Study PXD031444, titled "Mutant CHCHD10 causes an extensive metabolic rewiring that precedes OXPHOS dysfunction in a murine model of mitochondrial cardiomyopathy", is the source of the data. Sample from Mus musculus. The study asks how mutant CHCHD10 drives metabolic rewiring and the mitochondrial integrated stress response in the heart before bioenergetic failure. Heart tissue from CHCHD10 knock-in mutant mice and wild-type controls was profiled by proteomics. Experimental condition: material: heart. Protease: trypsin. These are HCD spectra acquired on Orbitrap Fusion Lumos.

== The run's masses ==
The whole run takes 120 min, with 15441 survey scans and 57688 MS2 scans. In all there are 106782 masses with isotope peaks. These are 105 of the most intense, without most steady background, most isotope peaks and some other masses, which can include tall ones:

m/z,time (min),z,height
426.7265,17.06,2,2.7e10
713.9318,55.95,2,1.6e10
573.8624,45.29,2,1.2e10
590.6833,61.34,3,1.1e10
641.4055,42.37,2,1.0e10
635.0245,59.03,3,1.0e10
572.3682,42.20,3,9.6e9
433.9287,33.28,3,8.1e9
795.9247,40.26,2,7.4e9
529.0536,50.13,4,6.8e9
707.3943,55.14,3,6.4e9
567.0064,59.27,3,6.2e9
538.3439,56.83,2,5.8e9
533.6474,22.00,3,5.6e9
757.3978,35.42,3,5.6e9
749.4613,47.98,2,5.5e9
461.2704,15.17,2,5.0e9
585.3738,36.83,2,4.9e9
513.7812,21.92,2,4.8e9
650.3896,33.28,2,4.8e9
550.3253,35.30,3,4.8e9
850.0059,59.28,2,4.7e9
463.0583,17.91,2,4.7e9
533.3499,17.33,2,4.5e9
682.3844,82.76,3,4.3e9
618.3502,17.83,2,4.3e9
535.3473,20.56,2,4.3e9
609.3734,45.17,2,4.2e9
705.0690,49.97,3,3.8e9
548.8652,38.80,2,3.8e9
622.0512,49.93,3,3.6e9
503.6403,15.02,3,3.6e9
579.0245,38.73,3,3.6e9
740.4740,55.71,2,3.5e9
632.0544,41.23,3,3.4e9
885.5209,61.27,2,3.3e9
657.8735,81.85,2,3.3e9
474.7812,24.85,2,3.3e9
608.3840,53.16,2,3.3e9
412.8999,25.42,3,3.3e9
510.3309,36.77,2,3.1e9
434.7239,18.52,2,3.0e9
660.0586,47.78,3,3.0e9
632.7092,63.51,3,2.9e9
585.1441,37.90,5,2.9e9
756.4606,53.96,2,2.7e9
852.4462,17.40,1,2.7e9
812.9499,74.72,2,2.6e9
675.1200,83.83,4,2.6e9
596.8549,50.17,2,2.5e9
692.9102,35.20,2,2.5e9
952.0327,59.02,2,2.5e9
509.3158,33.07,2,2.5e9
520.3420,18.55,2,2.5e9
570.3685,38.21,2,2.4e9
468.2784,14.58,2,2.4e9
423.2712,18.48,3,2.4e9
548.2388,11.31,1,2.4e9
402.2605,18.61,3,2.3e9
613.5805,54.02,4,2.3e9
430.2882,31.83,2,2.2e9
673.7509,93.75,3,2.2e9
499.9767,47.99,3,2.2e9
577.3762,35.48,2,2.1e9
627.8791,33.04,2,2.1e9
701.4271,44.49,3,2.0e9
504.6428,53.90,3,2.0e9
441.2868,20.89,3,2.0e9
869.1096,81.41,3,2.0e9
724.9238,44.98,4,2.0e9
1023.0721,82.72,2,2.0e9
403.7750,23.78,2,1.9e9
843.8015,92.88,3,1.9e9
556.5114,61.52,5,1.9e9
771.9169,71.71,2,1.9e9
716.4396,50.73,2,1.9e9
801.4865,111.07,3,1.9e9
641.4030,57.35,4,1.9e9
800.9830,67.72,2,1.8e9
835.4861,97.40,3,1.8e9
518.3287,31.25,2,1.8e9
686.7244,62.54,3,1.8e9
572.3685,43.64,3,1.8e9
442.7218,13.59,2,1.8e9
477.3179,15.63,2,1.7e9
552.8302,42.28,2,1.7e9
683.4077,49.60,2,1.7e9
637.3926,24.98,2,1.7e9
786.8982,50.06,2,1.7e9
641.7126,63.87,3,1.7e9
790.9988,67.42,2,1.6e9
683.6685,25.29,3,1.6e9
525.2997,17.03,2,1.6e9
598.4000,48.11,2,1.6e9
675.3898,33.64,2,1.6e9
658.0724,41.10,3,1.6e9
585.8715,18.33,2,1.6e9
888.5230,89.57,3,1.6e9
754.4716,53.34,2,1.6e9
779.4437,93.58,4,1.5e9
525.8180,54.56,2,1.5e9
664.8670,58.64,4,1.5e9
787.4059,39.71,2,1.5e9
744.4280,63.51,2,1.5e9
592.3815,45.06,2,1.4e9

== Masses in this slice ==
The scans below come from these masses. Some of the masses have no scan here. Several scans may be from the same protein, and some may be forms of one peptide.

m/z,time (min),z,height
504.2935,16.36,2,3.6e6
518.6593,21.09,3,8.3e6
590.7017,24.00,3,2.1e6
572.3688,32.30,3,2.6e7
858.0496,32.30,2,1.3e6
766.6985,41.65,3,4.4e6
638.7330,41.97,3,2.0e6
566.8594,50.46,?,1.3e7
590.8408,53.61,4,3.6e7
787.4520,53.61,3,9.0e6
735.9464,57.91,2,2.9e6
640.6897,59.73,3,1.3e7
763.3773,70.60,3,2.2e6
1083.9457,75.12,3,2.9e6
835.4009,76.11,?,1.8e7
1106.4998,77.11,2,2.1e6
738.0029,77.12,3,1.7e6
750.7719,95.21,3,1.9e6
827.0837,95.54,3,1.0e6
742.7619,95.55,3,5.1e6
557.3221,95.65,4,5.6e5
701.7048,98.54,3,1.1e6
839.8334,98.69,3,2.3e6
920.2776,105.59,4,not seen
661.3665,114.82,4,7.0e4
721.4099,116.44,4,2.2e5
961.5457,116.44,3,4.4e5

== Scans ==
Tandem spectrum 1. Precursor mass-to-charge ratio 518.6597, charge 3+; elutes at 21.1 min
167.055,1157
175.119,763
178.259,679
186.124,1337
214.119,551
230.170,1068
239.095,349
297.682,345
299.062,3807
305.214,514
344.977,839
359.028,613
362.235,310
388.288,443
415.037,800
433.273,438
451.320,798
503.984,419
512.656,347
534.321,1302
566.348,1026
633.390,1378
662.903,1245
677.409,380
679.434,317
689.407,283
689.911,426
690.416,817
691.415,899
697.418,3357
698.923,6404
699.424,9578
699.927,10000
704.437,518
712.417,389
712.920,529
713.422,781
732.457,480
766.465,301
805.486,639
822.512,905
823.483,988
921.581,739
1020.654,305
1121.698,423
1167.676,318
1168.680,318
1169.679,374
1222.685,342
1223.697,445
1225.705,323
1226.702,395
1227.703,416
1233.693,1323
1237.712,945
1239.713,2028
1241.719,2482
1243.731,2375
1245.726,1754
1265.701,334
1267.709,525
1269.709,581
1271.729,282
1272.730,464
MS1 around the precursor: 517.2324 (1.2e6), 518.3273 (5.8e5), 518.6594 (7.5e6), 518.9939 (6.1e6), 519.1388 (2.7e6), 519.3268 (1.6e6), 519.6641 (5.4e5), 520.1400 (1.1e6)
Fragment ions: 175.119 -> y1; 305.214 -> cleaved tag; 362.235 -> b1; 433.273 -> b2; 512.656 -> parent-H2O+++; 534.321 -> b3; 633.390 -> b4; 704.437 -> y4-NH3; 732.457 -> b5; 805.486 -> y5-NH3; 822.512 -> y5; 921.581 -> y6; 1020.654 -> y7; 1121.698 -> y8
Peptide matches:
* (tmtpro)-GATVVTGGK(tmtpro)R - high
Source protein: Succinate-semialdehyde dehydrogenase, mitochondrial (Aldh5a1, Q8BWF0)

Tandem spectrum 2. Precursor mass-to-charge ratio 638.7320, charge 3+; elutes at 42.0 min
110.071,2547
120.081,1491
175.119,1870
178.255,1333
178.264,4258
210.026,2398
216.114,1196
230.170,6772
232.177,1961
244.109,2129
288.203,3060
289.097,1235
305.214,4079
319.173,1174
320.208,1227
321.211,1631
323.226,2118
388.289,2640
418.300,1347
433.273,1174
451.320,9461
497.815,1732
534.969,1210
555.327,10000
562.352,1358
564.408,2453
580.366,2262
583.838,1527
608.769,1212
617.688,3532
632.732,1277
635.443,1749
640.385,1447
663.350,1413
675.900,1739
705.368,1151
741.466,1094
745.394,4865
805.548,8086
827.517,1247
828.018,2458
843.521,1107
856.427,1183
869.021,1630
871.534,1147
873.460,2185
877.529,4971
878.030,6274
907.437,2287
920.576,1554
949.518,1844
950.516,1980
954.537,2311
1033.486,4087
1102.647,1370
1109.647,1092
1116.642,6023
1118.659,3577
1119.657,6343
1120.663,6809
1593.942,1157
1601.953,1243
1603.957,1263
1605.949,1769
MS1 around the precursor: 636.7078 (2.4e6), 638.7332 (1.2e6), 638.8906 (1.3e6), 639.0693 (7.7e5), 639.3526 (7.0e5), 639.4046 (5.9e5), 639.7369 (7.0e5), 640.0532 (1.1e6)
Fragment ions: 305.214 -> cleaved tag; 433.273 -> b1; 451.320 -> y1; 497.815 -> b3++; 555.327 -> b4++; 564.408 -> y2; 583.838 -> b5++; 632.732 -> parent-H2O+++; 635.443 -> y3; 640.385 -> b6++; 675.900 -> b7++; 741.466 -> y8++; 805.548 -> y5; 920.576 -> y6; 1109.647 -> b4
Peptide matches:
* (tmtpro)-QK(tmtpro)EN(deam)GLALK(tmtpro) - very high
Source protein: 4'-phosphopantetheine phosphatase (Pank4, Q80YV4)

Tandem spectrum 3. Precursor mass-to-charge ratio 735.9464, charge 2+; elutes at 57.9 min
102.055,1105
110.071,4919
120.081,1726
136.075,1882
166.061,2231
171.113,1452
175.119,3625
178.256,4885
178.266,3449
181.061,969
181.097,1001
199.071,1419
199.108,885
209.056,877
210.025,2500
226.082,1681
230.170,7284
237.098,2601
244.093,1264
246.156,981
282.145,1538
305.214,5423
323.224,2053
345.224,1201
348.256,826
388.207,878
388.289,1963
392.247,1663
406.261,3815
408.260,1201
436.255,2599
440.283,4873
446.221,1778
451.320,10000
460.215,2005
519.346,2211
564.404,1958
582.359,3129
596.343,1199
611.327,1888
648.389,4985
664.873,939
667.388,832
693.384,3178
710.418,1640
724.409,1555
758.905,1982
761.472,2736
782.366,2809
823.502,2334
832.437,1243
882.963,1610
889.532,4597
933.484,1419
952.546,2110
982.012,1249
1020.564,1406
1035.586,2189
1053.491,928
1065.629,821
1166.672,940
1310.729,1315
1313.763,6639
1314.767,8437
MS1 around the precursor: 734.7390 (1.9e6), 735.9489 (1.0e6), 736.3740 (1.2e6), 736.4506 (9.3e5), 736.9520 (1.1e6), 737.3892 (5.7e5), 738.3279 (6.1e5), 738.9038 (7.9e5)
Fragment ions: 102.055 -> Imm-E; 305.214 -> cleaved tag; 406.261 -> b1; 451.320 -> y1; 519.346 -> b2; 582.359 -> y2; 648.389 -> b3; 710.418 -> y3; 761.472 -> b4; 823.502 -> y4; 889.532 -> b5; 952.546 -> y5; 1020.564 -> b6; 1065.629 -> y6
Peptide matches:
* (tmtpro)-TIELQMK(tmtpro) - very high
Source protein: NADPH oxidase 2 (Cybb, Q61093)

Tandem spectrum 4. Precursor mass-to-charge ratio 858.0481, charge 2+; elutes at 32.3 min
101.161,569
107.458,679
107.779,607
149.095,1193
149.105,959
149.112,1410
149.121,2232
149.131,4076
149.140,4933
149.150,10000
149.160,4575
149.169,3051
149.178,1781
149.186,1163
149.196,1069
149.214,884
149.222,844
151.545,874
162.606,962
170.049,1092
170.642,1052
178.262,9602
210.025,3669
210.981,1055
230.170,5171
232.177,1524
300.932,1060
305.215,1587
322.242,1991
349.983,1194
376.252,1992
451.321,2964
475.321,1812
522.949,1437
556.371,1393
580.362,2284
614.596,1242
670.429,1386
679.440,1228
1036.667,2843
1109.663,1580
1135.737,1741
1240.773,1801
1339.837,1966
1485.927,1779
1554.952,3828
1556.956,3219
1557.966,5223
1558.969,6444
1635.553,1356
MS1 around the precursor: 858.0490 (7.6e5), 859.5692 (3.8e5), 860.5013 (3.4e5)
Fragment ions: 305.215 -> cleaved tag; 376.252 -> b1; 451.321 -> y1; 475.321 -> b2; 556.371 -> y4++; 580.362 -> y2; 670.429 -> y6++; 1036.667 -> b4; 1135.737 -> b5; 1240.773 -> y5; 1339.837 -> y6
Peptide matches:
* (tmtpro)-AVEK(tmtpro)VEK(tmtpro) - very high
Source protein: Succinate-semialdehyde dehydrogenase, mitochondrial (Aldh5a1, Q8BWF0)

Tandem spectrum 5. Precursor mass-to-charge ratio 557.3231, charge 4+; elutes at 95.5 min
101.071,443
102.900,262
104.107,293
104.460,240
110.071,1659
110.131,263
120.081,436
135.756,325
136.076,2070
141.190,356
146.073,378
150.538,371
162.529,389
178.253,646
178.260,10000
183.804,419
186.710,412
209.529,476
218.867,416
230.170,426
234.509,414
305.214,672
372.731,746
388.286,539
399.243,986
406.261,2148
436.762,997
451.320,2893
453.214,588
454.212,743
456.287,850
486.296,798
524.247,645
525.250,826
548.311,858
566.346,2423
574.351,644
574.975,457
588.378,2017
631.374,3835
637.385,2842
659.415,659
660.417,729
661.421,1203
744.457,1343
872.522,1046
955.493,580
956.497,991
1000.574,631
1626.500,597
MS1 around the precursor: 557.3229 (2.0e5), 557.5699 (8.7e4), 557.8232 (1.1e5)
Fragment ions: 101.071 -> Imm-Q; 136.076 -> Imm-Y; 305.214 -> cleaved tag; 406.261 -> b1; 451.320 -> y1; 566.346 -> y2; 574.351 -> b3; 631.374 -> b4; 637.385 -> y3; 744.457 -> b5; 872.522 -> b6
Peptide matches:
* (tmtpro)-TPAGLQVLNDYLADK(tmtpro) - very high
Source protein: Elongation factor 1-beta (Eef1b, O70251)

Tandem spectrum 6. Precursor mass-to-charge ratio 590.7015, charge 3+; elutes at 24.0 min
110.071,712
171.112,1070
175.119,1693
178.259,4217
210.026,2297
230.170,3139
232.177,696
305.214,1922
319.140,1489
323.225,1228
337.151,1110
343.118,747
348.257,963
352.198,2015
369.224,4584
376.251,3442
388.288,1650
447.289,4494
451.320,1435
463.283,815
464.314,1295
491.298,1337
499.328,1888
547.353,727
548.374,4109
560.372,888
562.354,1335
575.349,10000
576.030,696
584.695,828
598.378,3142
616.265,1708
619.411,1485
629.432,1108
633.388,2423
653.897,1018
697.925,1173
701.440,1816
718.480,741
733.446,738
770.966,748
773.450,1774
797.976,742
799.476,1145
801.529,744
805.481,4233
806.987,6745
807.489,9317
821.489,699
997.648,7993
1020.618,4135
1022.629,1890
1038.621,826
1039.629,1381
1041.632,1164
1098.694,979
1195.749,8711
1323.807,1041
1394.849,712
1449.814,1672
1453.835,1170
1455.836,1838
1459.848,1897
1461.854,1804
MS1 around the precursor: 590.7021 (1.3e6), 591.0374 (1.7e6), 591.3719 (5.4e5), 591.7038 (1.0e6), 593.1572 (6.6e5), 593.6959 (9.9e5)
Fragment ions: 175.119 -> y1; 305.214 -> cleaved tag; 348.257 -> a1; 352.198 -> y3-NH3; 369.224 -> y3; 376.251 -> b1; 447.289 -> b2; 499.328 -> y6++; 547.353 -> a3; 575.349 -> b3; 584.695 -> parent-H2O+++; 598.378 -> y8++; 629.432 -> int. PVK(tmtpro); 653.897 -> y9-NH3++; 697.925 -> y10++; 701.440 -> b8++; 773.450 -> b5; 801.529 -> y4; 997.648 -> y6; 1098.694 -> y7; 1195.749 -> y8; 1323.807 -> y9; 1394.849 -> y10
Peptide matches:
* (tmtpro)-AAQPTPVK(tmtpro)PPR - very high
Source protein: Caveolae-associated protein 3 (Cavin3, Q91VJ2)

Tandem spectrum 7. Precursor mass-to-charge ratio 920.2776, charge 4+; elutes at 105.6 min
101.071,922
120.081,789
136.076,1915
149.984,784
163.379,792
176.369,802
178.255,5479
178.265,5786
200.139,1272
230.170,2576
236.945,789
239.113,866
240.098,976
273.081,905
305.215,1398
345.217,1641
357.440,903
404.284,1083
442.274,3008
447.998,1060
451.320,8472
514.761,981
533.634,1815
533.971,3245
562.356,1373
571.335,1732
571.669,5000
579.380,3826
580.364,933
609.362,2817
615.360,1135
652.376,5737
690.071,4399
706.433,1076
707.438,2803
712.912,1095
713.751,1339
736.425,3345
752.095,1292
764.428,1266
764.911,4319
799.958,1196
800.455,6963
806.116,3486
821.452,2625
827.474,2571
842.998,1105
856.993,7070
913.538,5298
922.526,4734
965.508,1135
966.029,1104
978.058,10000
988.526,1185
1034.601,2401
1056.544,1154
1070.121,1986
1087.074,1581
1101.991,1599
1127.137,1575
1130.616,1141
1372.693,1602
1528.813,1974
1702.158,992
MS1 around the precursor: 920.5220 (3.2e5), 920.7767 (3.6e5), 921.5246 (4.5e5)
Fragment ions: 101.071 -> Imm-Q; 136.076 -> Imm-Y; 305.215 -> cleaved tag; 442.274 -> b1; 451.320 -> y1; 533.971 -> b8+++; 562.356 -> y2-NH3; 571.669 -> b9+++; 579.380 -> y2; 609.362 -> b10+++; 615.360 -> b5++; 652.376 -> b11+++; 690.071 -> b12+++; 707.438 -> y3; 713.751 -> b13+++; 736.425 -> b7++; 800.455 -> b8++; 806.116 -> b15+++; 856.993 -> b9++; 913.538 -> b10++; 922.526 -> y5; 978.058 -> b11++; 1034.601 -> b12++; 1070.121 -> b13++; 1127.137 -> b14++
Peptide matches:
* (tmtpro)-HPEK(tmtpro)EIEQLIELANYQVLSQQQK(tmtpro) - very high
Source protein: Sodium/calcium exchanger 1 (Slc8a1, P70414)

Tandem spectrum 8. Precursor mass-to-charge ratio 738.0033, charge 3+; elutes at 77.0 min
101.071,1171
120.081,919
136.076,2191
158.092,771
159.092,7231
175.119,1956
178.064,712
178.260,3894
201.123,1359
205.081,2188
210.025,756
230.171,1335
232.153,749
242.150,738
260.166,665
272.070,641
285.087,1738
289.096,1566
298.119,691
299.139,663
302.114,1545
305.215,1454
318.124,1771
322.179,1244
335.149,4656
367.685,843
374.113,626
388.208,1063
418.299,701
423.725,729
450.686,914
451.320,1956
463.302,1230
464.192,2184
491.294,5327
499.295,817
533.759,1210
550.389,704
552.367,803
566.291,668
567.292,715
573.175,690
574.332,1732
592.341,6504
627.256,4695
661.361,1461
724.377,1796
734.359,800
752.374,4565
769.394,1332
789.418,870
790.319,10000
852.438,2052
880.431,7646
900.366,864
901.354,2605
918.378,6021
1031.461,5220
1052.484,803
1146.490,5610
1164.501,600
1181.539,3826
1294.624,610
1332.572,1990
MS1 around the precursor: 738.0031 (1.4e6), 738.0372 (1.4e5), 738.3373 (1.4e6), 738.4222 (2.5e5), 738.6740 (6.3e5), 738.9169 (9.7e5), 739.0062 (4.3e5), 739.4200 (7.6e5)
Fragment ions: 101.071 -> Imm-Q; 136.076 -> Imm-Y; 158.092 -> y1-NH3; 159.092 -> Imm-W; 175.119 -> y1; 242.150 -> int. LQ; 289.096 -> int. C(cam)Q; 302.114 -> int. WD; 305.215 -> cleaved tag; 318.124 -> y2-NH3; 335.149 -> y2; 450.686 -> y6-H2O++; 463.302 -> a1; 464.192 -> y3; 491.294 -> b1; 574.332 -> b2-H2O; 592.341 -> b2; 627.256 -> y4; 724.377 -> a3; 734.359 -> b3-H2O; 752.374 -> b3; 790.319 -> y5; 852.438 -> a4; 880.431 -> b4; 900.366 -> y6-H2O; 901.354 -> y6-NH3; 918.378 -> y6; 1031.461 -> y7; 1146.490 -> y8; 1164.501 -> b6-NH3; 1181.539 -> b6; 1294.624 -> b7; 1332.572 -> y9
Peptide matches:
* (tmtpro)-WTC(cam)QWDLQYYEC(cam)R - very high
Source protein: Plexin-B2 (Plxnb2, B2RXS4)

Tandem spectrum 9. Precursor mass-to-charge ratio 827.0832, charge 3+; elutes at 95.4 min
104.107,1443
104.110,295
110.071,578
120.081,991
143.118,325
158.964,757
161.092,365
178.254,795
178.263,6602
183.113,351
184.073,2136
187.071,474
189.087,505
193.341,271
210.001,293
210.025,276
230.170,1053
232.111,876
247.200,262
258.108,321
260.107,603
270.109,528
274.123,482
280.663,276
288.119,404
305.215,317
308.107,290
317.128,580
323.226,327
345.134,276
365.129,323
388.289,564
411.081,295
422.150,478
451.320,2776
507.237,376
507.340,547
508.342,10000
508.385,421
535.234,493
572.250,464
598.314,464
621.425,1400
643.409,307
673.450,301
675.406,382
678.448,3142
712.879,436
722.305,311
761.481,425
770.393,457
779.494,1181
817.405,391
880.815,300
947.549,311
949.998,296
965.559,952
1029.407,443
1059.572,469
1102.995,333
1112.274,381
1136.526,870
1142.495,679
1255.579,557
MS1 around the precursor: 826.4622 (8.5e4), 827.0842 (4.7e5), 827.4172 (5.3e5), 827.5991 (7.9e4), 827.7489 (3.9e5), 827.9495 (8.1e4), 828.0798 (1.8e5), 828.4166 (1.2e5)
Fragment ions: 120.081 -> Imm-F; 161.092 -> a2; 187.071 -> int. GE; 189.087 -> b2; 232.111 -> int. C(cam)V-CO; 258.108 -> b3-H2O; 260.107 -> int. C(cam)V; 270.109 -> int. GET-H2O; 274.123 -> int. LC(cam); 288.119 -> int. GET; 305.215 -> cleaved tag; 308.107 -> int. FC(cam); 317.128 -> int. C(cam)VG; 365.129 -> int. GFC(cam); 422.150 -> int. C(cam)FN; 451.320 -> y1; 508.342 -> y2; 535.234 -> int. C(cam)FNI; 621.425 -> y3; 678.448 -> y4; 761.481 -> y5-H2O; 779.494 -> y5; 947.549 -> y7-H2O; 965.559 -> y7; 1029.407 -> b9; 1142.495 -> b10; 1255.579 -> b11
Peptide matches:
* STSQGFC(cam)FNILC(cam)VGETGIGK(tmtpro) - very high
Source protein: Septin-11 (Septin11, Q8C1B7)

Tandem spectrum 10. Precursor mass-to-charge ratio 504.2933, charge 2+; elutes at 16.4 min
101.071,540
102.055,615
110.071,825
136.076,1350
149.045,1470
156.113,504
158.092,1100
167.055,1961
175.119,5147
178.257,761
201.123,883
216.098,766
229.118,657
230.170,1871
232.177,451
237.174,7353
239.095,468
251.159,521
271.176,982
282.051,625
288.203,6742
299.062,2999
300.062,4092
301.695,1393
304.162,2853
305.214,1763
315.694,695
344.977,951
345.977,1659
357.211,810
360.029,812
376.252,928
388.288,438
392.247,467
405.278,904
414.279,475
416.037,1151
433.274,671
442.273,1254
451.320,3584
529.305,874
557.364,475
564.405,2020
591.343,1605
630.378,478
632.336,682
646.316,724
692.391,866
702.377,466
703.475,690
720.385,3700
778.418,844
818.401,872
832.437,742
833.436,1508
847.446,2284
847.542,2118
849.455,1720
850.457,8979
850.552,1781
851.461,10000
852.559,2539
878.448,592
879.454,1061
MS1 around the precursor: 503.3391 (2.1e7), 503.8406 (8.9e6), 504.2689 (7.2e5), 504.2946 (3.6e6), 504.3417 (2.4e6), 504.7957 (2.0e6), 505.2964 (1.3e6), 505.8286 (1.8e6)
Fragment ions: 102.055 -> Imm-E; 158.092 -> y1-NH3; 175.119 -> y1; 216.098 -> int. GAS; 271.176 -> y2-NH3; 288.203 -> y2; 305.214 -> cleaved tag; 376.252 -> b1; 405.278 -> a2; 433.274 -> b2; 591.343 -> b4; 632.336 -> y6; 692.391 -> a5; 702.377 -> b5-H2O; 720.385 -> b5
Peptide matches:
* (tmtpro)-AGASELR - high
Source protein: Heat shock protein beta-2 (Hspb2, Q99PR8)

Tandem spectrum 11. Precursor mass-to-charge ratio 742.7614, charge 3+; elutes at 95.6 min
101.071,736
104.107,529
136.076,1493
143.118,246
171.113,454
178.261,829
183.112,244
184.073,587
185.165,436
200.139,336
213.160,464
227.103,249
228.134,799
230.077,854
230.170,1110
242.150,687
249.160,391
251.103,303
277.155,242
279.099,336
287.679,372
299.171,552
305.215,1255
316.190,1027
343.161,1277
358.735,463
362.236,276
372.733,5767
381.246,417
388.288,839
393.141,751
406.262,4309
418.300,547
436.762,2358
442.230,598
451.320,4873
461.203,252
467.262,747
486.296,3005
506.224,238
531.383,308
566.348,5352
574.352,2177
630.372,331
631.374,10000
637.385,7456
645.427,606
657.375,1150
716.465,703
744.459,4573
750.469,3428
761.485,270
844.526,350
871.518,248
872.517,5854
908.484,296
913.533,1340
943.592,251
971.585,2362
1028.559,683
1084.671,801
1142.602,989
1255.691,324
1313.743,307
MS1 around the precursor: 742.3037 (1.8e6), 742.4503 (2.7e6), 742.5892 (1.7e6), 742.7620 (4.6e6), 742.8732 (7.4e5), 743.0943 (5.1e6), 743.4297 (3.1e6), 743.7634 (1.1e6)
Same neutral mass as scan 5, at another charge and at about the same time. Shared peaks include scan 5's b1, b3, b4, b5, b6, y1, y2 and y3.
Fragment ions: 101.071 -> Imm-Q; 136.076 -> Imm-Y; 143.118 -> int. GL-CO; 171.113 -> int. GL; 185.165 -> int. VL-CO; 200.139 -> int. QV-CO; 213.160 -> int. VL; 228.134 -> int. QV; 230.077 -> int. ND; 242.150 -> int. LQ; 249.160 -> int. YL-CO; 251.103 -> int. DY-CO; 277.155 -> int. YL; 279.099 -> int. DY; 299.171 -> int. GLQ; 305.215 -> cleaved tag; 343.161 -> int. LND; 393.141 -> int. NDY; 406.262 -> b1; 442.230 -> int. VLND; 451.320 -> y1; 467.262 -> int. PAGLQ; 506.224 -> int. LNDY; 566.348 -> y2; 574.352 -> b3; 631.374 -> b4; 637.385 -> y3; 716.465 -> a5; 744.459 -> b5; 750.469 -> y4; 844.526 -> a6; 872.517 -> b6; 913.533 -> y5; 943.592 -> a7; 971.585 -> b7; 1028.559 -> y6; 1084.671 -> b8; 1142.602 -> y7; 1255.691 -> y8; 1313.743 -> b10
Peptide matches:
* (tmtpro)-TPAGLQVLNDYLADK(tmtpro) - very high
Source protein: Elongation factor 1-beta (Eef1b, O70251)

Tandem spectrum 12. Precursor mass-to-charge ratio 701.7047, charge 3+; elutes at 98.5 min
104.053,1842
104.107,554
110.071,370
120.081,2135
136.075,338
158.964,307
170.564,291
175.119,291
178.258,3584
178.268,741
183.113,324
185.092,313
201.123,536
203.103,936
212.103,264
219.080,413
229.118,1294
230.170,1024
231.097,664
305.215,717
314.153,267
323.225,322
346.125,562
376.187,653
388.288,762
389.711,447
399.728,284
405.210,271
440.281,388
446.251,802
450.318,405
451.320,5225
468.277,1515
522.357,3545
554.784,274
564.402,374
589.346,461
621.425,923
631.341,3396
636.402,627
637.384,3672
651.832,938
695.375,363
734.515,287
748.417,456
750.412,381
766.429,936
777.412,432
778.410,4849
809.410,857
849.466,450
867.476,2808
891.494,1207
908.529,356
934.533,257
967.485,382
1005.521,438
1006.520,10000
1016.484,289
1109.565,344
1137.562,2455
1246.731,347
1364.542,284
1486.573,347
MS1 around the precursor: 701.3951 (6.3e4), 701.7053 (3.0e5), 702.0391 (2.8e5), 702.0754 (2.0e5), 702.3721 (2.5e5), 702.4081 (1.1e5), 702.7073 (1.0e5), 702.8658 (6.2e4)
Fragment ions: 104.053 -> Imm-M; 120.081 -> Imm-F; 136.075 -> Imm-Y; 183.113 -> int. VT-H2O; 201.123 -> int. VT; 203.103 -> int. TE-CO; 229.118 -> int. LD; 231.097 -> int. TE; 305.215 -> cleaved tag; 346.125 -> int. TED; 376.187 -> int. FLD; 440.281 -> a1; 451.320 -> y1; 468.277 -> b1; 522.357 -> y2; 631.341 -> b2; 637.384 -> y3; 748.417 -> y4-H2O; 750.412 -> a3; 766.429 -> y4; 778.410 -> b3; 809.410 -> y11-H2O++; 849.466 -> y5-H2O; 867.476 -> y5; 891.494 -> b4; 1006.520 -> b5; 1109.565 -> a6; 1137.562 -> b6
Peptide matches:
* (tmtpro)-YYFLDMVTEDAK(tmtpro) - very high
Source protein: Interferon-inducible GTPase 1 (Iigp1, Q9QZ85)

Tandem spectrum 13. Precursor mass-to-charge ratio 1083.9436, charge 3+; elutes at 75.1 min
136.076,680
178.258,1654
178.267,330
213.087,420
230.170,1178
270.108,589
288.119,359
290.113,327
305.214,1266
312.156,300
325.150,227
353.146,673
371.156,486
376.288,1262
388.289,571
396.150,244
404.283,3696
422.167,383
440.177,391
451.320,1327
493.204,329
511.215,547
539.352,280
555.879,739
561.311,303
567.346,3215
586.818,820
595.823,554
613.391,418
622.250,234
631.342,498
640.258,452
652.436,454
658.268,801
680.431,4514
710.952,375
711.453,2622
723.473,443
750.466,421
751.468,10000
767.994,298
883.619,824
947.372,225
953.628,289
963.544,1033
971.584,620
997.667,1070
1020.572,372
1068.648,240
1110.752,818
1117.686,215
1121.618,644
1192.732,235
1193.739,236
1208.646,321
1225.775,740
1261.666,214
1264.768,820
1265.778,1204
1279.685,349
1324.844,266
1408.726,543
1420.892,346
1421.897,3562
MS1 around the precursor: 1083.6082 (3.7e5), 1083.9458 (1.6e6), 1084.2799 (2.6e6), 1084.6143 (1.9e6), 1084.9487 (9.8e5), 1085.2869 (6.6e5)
Fragment ions: 136.076 -> Imm-Y; 213.087 -> int. PD; 270.108 -> int. PDG; 288.119 -> int. SAE; 305.214 -> cleaved tag; 312.156 -> int. PVD; 371.156 -> int. PDGT; 376.288 -> a1; 404.283 -> b1; 451.320 -> y1; 539.352 -> a2; 555.879 -> y4++; 567.346 -> b2; 613.391 -> y5++; 652.436 -> a3; 680.431 -> b3; 711.453 -> y7++; 723.473 -> a4; 751.468 -> b4; 767.994 -> y8++; 883.619 -> y2; 963.544 -> b6; 971.584 -> int. PVDINK(tmtpro); 997.667 -> y3; 1020.572 -> b7; 1110.752 -> y4; 1121.618 -> b8; 1208.646 -> b9; 1225.775 -> y5; 1261.666 -> b10-H2O; 1279.685 -> b10; 1324.844 -> y6; 1408.726 -> b11; 1421.897 -> y7
Peptide matches:
* (tmtpro)-VYLAPDGTSAEYGSIPVDINK(tmtpro)K(tmtpro) - very high
Source protein: Plexin-B2 (Plxnb2, B2RXS4)

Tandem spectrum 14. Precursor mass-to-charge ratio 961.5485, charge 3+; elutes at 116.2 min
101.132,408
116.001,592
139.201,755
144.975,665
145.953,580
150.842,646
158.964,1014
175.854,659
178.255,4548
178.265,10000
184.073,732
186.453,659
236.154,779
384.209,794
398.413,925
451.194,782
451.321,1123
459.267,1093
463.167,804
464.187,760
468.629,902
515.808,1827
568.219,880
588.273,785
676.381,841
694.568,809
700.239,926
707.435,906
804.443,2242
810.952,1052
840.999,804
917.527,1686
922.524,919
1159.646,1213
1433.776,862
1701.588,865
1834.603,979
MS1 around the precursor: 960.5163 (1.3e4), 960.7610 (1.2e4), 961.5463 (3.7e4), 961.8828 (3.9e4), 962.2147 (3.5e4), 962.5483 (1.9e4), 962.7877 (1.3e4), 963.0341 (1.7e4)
Relative to scan 7, this peptide measures about 795.46 Da lighter. Recurring here: scan 7's y1, y3 and y5.
Fragment ions: 451.321 -> y1; 676.381 -> b3; 707.435 -> y3; 804.443 -> b4; 917.527 -> b5; 922.524 -> y5; 1159.646 -> b7
Peptide matches:
* (tmtpro)-EIEQLIELANYQVLSQQQK(tmtpro) - high
Source protein: Sodium/calcium exchanger 1 (Slc8a1, P70414)

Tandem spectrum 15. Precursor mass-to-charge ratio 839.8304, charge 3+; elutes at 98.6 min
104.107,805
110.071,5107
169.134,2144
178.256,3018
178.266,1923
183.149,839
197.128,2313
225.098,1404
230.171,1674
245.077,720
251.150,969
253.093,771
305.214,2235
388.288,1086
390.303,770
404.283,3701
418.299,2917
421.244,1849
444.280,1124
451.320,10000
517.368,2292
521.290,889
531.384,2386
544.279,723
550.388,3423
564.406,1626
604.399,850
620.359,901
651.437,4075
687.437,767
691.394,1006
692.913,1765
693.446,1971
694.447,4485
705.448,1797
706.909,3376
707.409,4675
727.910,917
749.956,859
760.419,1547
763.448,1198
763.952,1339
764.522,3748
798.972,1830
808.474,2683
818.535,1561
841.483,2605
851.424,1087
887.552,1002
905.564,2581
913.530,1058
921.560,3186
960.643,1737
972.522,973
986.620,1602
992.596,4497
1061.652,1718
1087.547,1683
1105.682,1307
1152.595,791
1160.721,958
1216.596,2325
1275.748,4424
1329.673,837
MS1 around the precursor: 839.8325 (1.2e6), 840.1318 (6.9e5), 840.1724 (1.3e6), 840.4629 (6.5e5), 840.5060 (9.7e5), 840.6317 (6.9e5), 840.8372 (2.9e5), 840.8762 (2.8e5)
Fragment ions: 110.071 -> Imm-H; 225.098 -> int. DH-CO; 245.077 -> int. DE; 251.150 -> int. HL; 253.093 -> int. DH; 305.214 -> cleaved tag; 404.283 -> b1; 451.320 -> y1; 517.368 -> b2; 564.406 -> y2; 604.399 -> b3; 687.437 -> b4-H2O; 693.446 -> y3; 705.448 -> b4; 706.909 -> b11++; 707.409 -> b11++ isotope; 763.448 -> b12++; 763.952 -> b12++ isotope; 798.972 -> b13++; 808.474 -> y4; 818.535 -> b5; 841.483 -> y13-H2O++; 887.552 -> b6-H2O; 905.564 -> b6; 921.560 -> y5; 986.620 -> b7-H2O; 992.596 -> y6; 1061.652 -> b8; 1105.682 -> y7; 1160.721 -> b9; 1275.748 -> b10
Peptide matches:
* (tmtpro)-VISTLSVGVDHLALDEIK(tmtpro) - very high
Source protein: Glyoxylate reductase/hydroxypyruvate reductase (Grhpr, Q91Z53)

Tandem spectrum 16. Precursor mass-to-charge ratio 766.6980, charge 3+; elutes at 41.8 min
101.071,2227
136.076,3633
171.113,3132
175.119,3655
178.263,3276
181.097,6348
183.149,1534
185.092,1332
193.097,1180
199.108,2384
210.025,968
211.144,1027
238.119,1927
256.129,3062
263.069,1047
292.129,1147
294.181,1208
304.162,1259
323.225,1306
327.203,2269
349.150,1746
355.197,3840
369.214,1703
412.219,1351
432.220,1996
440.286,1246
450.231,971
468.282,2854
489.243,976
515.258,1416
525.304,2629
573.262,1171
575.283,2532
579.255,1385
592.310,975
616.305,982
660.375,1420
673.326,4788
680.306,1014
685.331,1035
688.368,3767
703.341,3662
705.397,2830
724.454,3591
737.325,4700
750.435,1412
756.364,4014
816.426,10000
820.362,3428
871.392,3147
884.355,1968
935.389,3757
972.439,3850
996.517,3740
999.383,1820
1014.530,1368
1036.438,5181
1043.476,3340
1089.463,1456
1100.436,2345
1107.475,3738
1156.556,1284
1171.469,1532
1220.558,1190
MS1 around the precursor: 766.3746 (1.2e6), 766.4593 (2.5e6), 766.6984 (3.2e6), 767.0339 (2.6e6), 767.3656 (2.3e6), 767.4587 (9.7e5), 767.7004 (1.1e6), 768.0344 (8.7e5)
Fragment ions: no assignments
Peptide matches: no confident match

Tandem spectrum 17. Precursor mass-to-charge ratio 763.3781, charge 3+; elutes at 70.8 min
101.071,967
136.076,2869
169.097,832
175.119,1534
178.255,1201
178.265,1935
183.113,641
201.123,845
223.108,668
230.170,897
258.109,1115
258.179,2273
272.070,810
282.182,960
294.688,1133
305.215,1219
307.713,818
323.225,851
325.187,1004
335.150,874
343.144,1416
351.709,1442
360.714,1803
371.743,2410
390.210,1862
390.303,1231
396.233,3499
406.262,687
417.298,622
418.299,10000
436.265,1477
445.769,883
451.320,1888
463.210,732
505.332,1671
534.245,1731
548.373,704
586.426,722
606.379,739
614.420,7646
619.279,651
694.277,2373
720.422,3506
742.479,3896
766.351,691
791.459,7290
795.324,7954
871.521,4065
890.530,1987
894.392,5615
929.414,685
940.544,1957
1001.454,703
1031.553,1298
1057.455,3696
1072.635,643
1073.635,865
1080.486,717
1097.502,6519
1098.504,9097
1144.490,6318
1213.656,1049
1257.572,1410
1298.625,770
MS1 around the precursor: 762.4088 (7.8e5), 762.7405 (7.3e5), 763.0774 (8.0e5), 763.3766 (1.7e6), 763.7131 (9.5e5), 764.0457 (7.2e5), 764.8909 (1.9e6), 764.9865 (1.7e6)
Fragment ions: 101.071 -> Imm-Q; 136.076 -> Imm-Y; 175.119 -> y1; 183.113 -> int. LS-H2O; 201.123 -> int. LS; 258.109 -> int. QE; 305.215 -> cleaved tag; 325.187 -> int. PVQ; 335.150 -> y2; 390.303 -> a1; 418.299 -> b1; 463.210 -> y3; 534.245 -> y4; 586.426 -> a3; 614.420 -> b3; 694.277 -> y5; 742.479 -> b4; 795.324 -> y6; 871.521 -> b5; 894.392 -> y7; 1031.553 -> b6; 1057.455 -> y8; 1144.490 -> y9; 1213.656 -> b8-H2O; 1257.572 -> y10
Peptide matches:
* (tmtpro)-LPVQEC(cam)LSYVTC(cam)AQC(cam)R - very high
Source protein: Plexin-B2 (Plxnb2, B2RXS4)
Looks chimeric with: (tmtpro)-TVTNAVVTVPAYFNDSQR, charge 3, m/z 762.74; its peaks: 390.210 -> y3; 505.332 -> b2; 606.379 -> b3; 619.279 -> y5; 720.422 -> b4; 766.351 -> y6; 791.459 -> b5; 890.530 -> b6; 929.414 -> y7; 1097.502 -> y9

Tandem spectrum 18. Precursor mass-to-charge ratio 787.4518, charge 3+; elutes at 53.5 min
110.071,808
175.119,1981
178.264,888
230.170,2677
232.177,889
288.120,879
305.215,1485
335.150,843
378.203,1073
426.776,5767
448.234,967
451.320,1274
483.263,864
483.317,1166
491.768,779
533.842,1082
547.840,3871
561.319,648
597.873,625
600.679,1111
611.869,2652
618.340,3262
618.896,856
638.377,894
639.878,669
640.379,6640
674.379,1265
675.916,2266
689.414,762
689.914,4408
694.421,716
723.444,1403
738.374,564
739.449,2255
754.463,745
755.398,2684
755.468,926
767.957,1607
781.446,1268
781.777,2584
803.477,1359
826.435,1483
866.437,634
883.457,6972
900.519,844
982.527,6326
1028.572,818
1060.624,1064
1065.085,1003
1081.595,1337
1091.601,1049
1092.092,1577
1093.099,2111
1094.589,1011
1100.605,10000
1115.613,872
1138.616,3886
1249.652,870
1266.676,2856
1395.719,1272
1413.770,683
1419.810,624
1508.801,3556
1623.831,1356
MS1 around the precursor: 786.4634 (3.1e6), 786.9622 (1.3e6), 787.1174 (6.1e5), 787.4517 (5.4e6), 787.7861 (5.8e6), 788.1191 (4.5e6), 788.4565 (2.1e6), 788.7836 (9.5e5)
Fragment ions: 110.071 -> Imm-H; 175.119 -> y1; 305.215 -> cleaved tag; 335.150 -> y2; 378.203 -> y6++; 426.776 -> b2++; 448.234 -> y3; 483.317 -> b3++; 491.768 -> y9++; 547.840 -> b4++; 561.319 -> y4; 611.869 -> b5++; 618.340 -> y5; 640.379 -> b6++; 689.914 -> b7++; 738.374 -> y6-NH3; 739.449 -> b8++; 755.398 -> y6; 767.957 -> b9++; 781.446 -> parent-H2O+++; 781.777 -> parent-NH3+++; 803.477 -> b10++; 826.435 -> y7; 866.437 -> y8-NH3; 883.457 -> y8; 900.519 -> b12++; 982.527 -> y9; 1081.595 -> y10; 1138.616 -> y11; 1249.652 -> y12-NH3; 1266.676 -> y12; 1395.719 -> y13; 1508.801 -> y14; 1623.831 -> y15
Peptide matches:
* (tmtpro)-K(tmtpro)DLEQGVVGAHGLLC(cam)R - very high
Source protein: Glyoxylate reductase/hydroxypyruvate reductase (Grhpr, Q91Z53)

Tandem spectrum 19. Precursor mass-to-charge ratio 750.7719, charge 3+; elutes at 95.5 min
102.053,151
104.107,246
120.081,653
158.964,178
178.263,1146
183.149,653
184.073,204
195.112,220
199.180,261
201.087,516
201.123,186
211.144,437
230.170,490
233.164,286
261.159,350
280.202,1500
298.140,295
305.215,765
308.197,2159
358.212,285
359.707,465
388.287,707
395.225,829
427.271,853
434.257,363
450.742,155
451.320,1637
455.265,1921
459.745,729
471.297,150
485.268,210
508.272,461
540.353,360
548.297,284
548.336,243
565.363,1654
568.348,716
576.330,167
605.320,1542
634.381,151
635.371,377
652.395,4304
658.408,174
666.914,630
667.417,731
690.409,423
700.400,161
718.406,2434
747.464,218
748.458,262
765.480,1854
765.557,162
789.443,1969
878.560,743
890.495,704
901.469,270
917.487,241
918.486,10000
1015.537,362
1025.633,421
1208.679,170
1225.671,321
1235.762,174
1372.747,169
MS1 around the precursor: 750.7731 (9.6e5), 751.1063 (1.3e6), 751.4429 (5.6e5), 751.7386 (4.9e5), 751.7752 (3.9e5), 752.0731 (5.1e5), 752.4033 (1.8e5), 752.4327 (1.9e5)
Fragment ions: 120.081 -> Imm-F; 183.149 -> int. PI-CO; 195.112 -> int. PP; 201.087 -> int. AE; 201.123 -> int. LS; 211.144 -> int. PI; 233.164 -> int. IF-CO; 261.159 -> int. IF; 298.140 -> int. AEP; 305.215 -> cleaved tag; 308.197 -> int. PPI; 358.212 -> int. PIF; 434.257 -> b1; 451.320 -> y1; 455.265 -> int. PPIF; 471.297 -> int. PIFL; 548.297 -> b2; 548.336 -> y2-NH3; 565.363 -> y2; 568.348 -> int. PPIFL; 605.320 -> b3; 634.381 -> y3-H2O; 635.371 -> y3-NH3; 652.395 -> y3; 666.914 -> y9++; 667.417 -> y9++ isotope; 690.409 -> a4; 700.400 -> b4-H2O; 718.406 -> b4; 747.464 -> y4-H2O; 748.458 -> y4-NH3; 765.480 -> y4; 789.443 -> b5; 878.560 -> y5; 890.495 -> a6; 918.486 -> b6; 1015.537 -> b7; 1025.633 -> y6; 1225.671 -> b9; 1235.762 -> y8; 1372.747 -> b10
Peptide matches:
* (tmtpro)-ENGIAEPPIFLLSNK(tmtpro) - high
* (tmtpro)-ENGIAEPPIFLISNK(tmtpro) - very low
Source protein: Interferon-inducible GTPase 1 (Iigp1, Q9QZ85)

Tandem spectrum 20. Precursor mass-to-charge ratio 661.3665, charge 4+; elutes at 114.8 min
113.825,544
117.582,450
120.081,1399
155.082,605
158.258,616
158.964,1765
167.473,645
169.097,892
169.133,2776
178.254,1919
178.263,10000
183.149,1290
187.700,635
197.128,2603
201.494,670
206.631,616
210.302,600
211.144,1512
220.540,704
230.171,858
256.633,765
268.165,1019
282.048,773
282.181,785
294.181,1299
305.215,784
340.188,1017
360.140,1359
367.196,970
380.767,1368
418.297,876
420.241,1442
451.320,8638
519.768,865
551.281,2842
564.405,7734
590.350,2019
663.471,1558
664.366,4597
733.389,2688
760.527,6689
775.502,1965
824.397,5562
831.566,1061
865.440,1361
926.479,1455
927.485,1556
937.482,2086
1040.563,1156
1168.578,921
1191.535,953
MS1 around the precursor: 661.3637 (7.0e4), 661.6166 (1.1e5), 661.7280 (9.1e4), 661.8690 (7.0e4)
Fragment ions: 120.081 -> Imm-F; 155.082 -> int. GP; 169.097 -> int. AP; 169.133 -> int. PV-CO; 183.149 -> int. PL-CO; 197.128 -> int. PV; 211.144 -> int. PL; 268.165 -> int. GPL; 282.181 -> int. PLA; 305.215 -> cleaved tag; 360.140 -> int. TEE; 380.767 -> y4++; 420.241 -> b1; 451.320 -> y1; 551.281 -> b2; 564.405 -> y2; 663.471 -> y3; 664.366 -> b3; 760.527 -> y4; 824.397 -> b4; 831.566 -> y5; 937.482 -> b5
Peptide matches:
* (tmtpro)-DMLC(cam)ITEETFGPLAPVIK(tmtpro) - very high
Source protein: Succinate-semialdehyde dehydrogenase, mitochondrial (Aldh5a1, Q8BWF0)

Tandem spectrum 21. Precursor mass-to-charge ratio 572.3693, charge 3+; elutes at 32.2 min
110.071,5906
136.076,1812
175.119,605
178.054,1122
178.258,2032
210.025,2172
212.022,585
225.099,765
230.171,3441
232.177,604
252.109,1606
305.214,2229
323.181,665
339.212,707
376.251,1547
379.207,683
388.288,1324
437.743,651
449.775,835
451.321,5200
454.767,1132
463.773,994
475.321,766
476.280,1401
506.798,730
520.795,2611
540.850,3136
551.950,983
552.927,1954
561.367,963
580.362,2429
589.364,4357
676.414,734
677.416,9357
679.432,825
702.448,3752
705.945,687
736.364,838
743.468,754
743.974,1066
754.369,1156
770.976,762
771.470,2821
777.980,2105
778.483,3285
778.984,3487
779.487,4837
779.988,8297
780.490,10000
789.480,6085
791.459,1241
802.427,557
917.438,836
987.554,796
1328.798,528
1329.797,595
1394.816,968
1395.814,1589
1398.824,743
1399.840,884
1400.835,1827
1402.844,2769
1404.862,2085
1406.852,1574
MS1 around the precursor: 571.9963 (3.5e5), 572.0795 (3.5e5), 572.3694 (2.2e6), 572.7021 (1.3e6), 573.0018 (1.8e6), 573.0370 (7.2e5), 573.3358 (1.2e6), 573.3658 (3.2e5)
Same neutral mass as scan 4, in a different charge state and at about the same time. Shared peaks include scan 4's b1, b2, y1 and y2.
Fragment ions: 305.214 -> cleaved tag; 376.251 -> b1; 451.321 -> y1; 475.321 -> b2; 580.362 -> y2; 679.432 -> y3
Peptide matches:
* (tmtpro)-AVEK(tmtpro)VEK(tmtpro) - high
Source protein: Succinate-semialdehyde dehydrogenase, mitochondrial (Aldh5a1, Q8BWF0)

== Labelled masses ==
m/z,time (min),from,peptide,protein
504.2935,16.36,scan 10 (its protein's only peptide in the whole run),(tmtpro)-AGASELR,Hspb2 (rests on one peptide)
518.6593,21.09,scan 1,(tmtpro)-GATVVTGGK(tmtpro)R,Aldh5a1
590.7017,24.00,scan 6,(tmtpro)-AAQPTPVK(tmtpro)PPR,Cavin3
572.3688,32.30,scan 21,(tmtpro)-AVEK(tmtpro)VEK(tmtpro),Aldh5a1
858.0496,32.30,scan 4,(tmtpro)-AVEK(tmtpro)VEK(tmtpro),Aldh5a1
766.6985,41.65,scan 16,unknown,-
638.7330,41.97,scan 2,(tmtpro)-QK(tmtpro)EN(deam)GLALK(tmtpro),Pank4
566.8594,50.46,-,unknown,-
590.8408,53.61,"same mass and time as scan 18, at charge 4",(tmtpro)-K(tmtpro)DLEQGVVGAHGLLC(cam)R,Grhpr
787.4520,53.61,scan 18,(tmtpro)-K(tmtpro)DLEQGVVGAHGLLC(cam)R,Grhpr
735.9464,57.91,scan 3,(tmtpro)-TIELQMK(tmtpro),Cybb
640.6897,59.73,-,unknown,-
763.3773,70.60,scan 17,(tmtpro)-LPVQEC(cam)LSYVTC(cam)AQC(cam)R,Plxnb2
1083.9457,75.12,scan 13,(tmtpro)-VYLAPDGTSAEYGSIPVDINK(tmtpro)K(tmtpro),Plxnb2
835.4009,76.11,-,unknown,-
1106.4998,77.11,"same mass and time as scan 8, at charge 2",(tmtpro)-WTC(cam)QWDLQYYEC(cam)R,Plxnb2
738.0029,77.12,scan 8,(tmtpro)-WTC(cam)QWDLQYYEC(cam)R,Plxnb2
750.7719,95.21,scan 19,(tmtpro)-ENGIAEPPIFLLSNK(tmtpro),Iigp1
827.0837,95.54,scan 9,STSQGFC(cam)FNILC(cam)VGETGIGK(tmtpro),Septin11
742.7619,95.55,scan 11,(tmtpro)-TPAGLQVLNDYLADK(tmtpro),Eef1b
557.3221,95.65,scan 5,(tmtpro)-TPAGLQVLNDYLADK(tmtpro),Eef1b
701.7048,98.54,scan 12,(tmtpro)-YYFLDMVTEDAK(tmtpro),Iigp1
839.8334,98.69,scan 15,(tmtpro)-VISTLSVGVDHLALDEIK(tmtpro),Grhpr
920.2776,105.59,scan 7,(tmtpro)-HPEK(tmtpro)EIEQLIELANYQVLSQQQK(tmtpro),Slc8a1
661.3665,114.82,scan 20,(tmtpro)-DMLC(cam)ITEETFGPLAPVIK(tmtpro),Aldh5a1
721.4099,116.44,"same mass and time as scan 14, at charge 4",(tmtpro)-EIEQLIELANYQVLSQQQK(tmtpro),Slc8a1
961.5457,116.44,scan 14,(tmtpro)-EIEQLIELANYQVLSQQQK(tmtpro),Slc8a1

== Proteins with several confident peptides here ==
- Scans 1, 4, 20 and 21: 3 peptides of Succinate-semialdehyde dehydrogenase, mitochondrial (Aldh5a1, Q8BWF0). These scans cover residues 376-382, 391-400 and 419-436 of its 523 residues.
- Scans 7 and 14: 2 peptides of Sodium/calcium exchanger 1 (Slc8a1, P70414). These scans cover residues 334-356 of its 970 residues.
- Scans 8, 13 and 17: 3 peptides of Plexin-B2 (Plxnb2, B2RXS4). These scans cover residues 420-441, 466-481 and 637-649 of its 1842 residues.
- Scans 12 and 19: 2 peptides of Interferon-inducible GTPase 1 (Iigp1, Q9QZ85). These scans cover residues 219-233 and 392-403 of its 413 residues.
- Scans 15 and 18: 2 peptides of Glyoxylate reductase/hydroxypyruvate reductase (Grhpr, Q91Z53). These scans cover residues 43-58 and 77-94 of its 328 residues.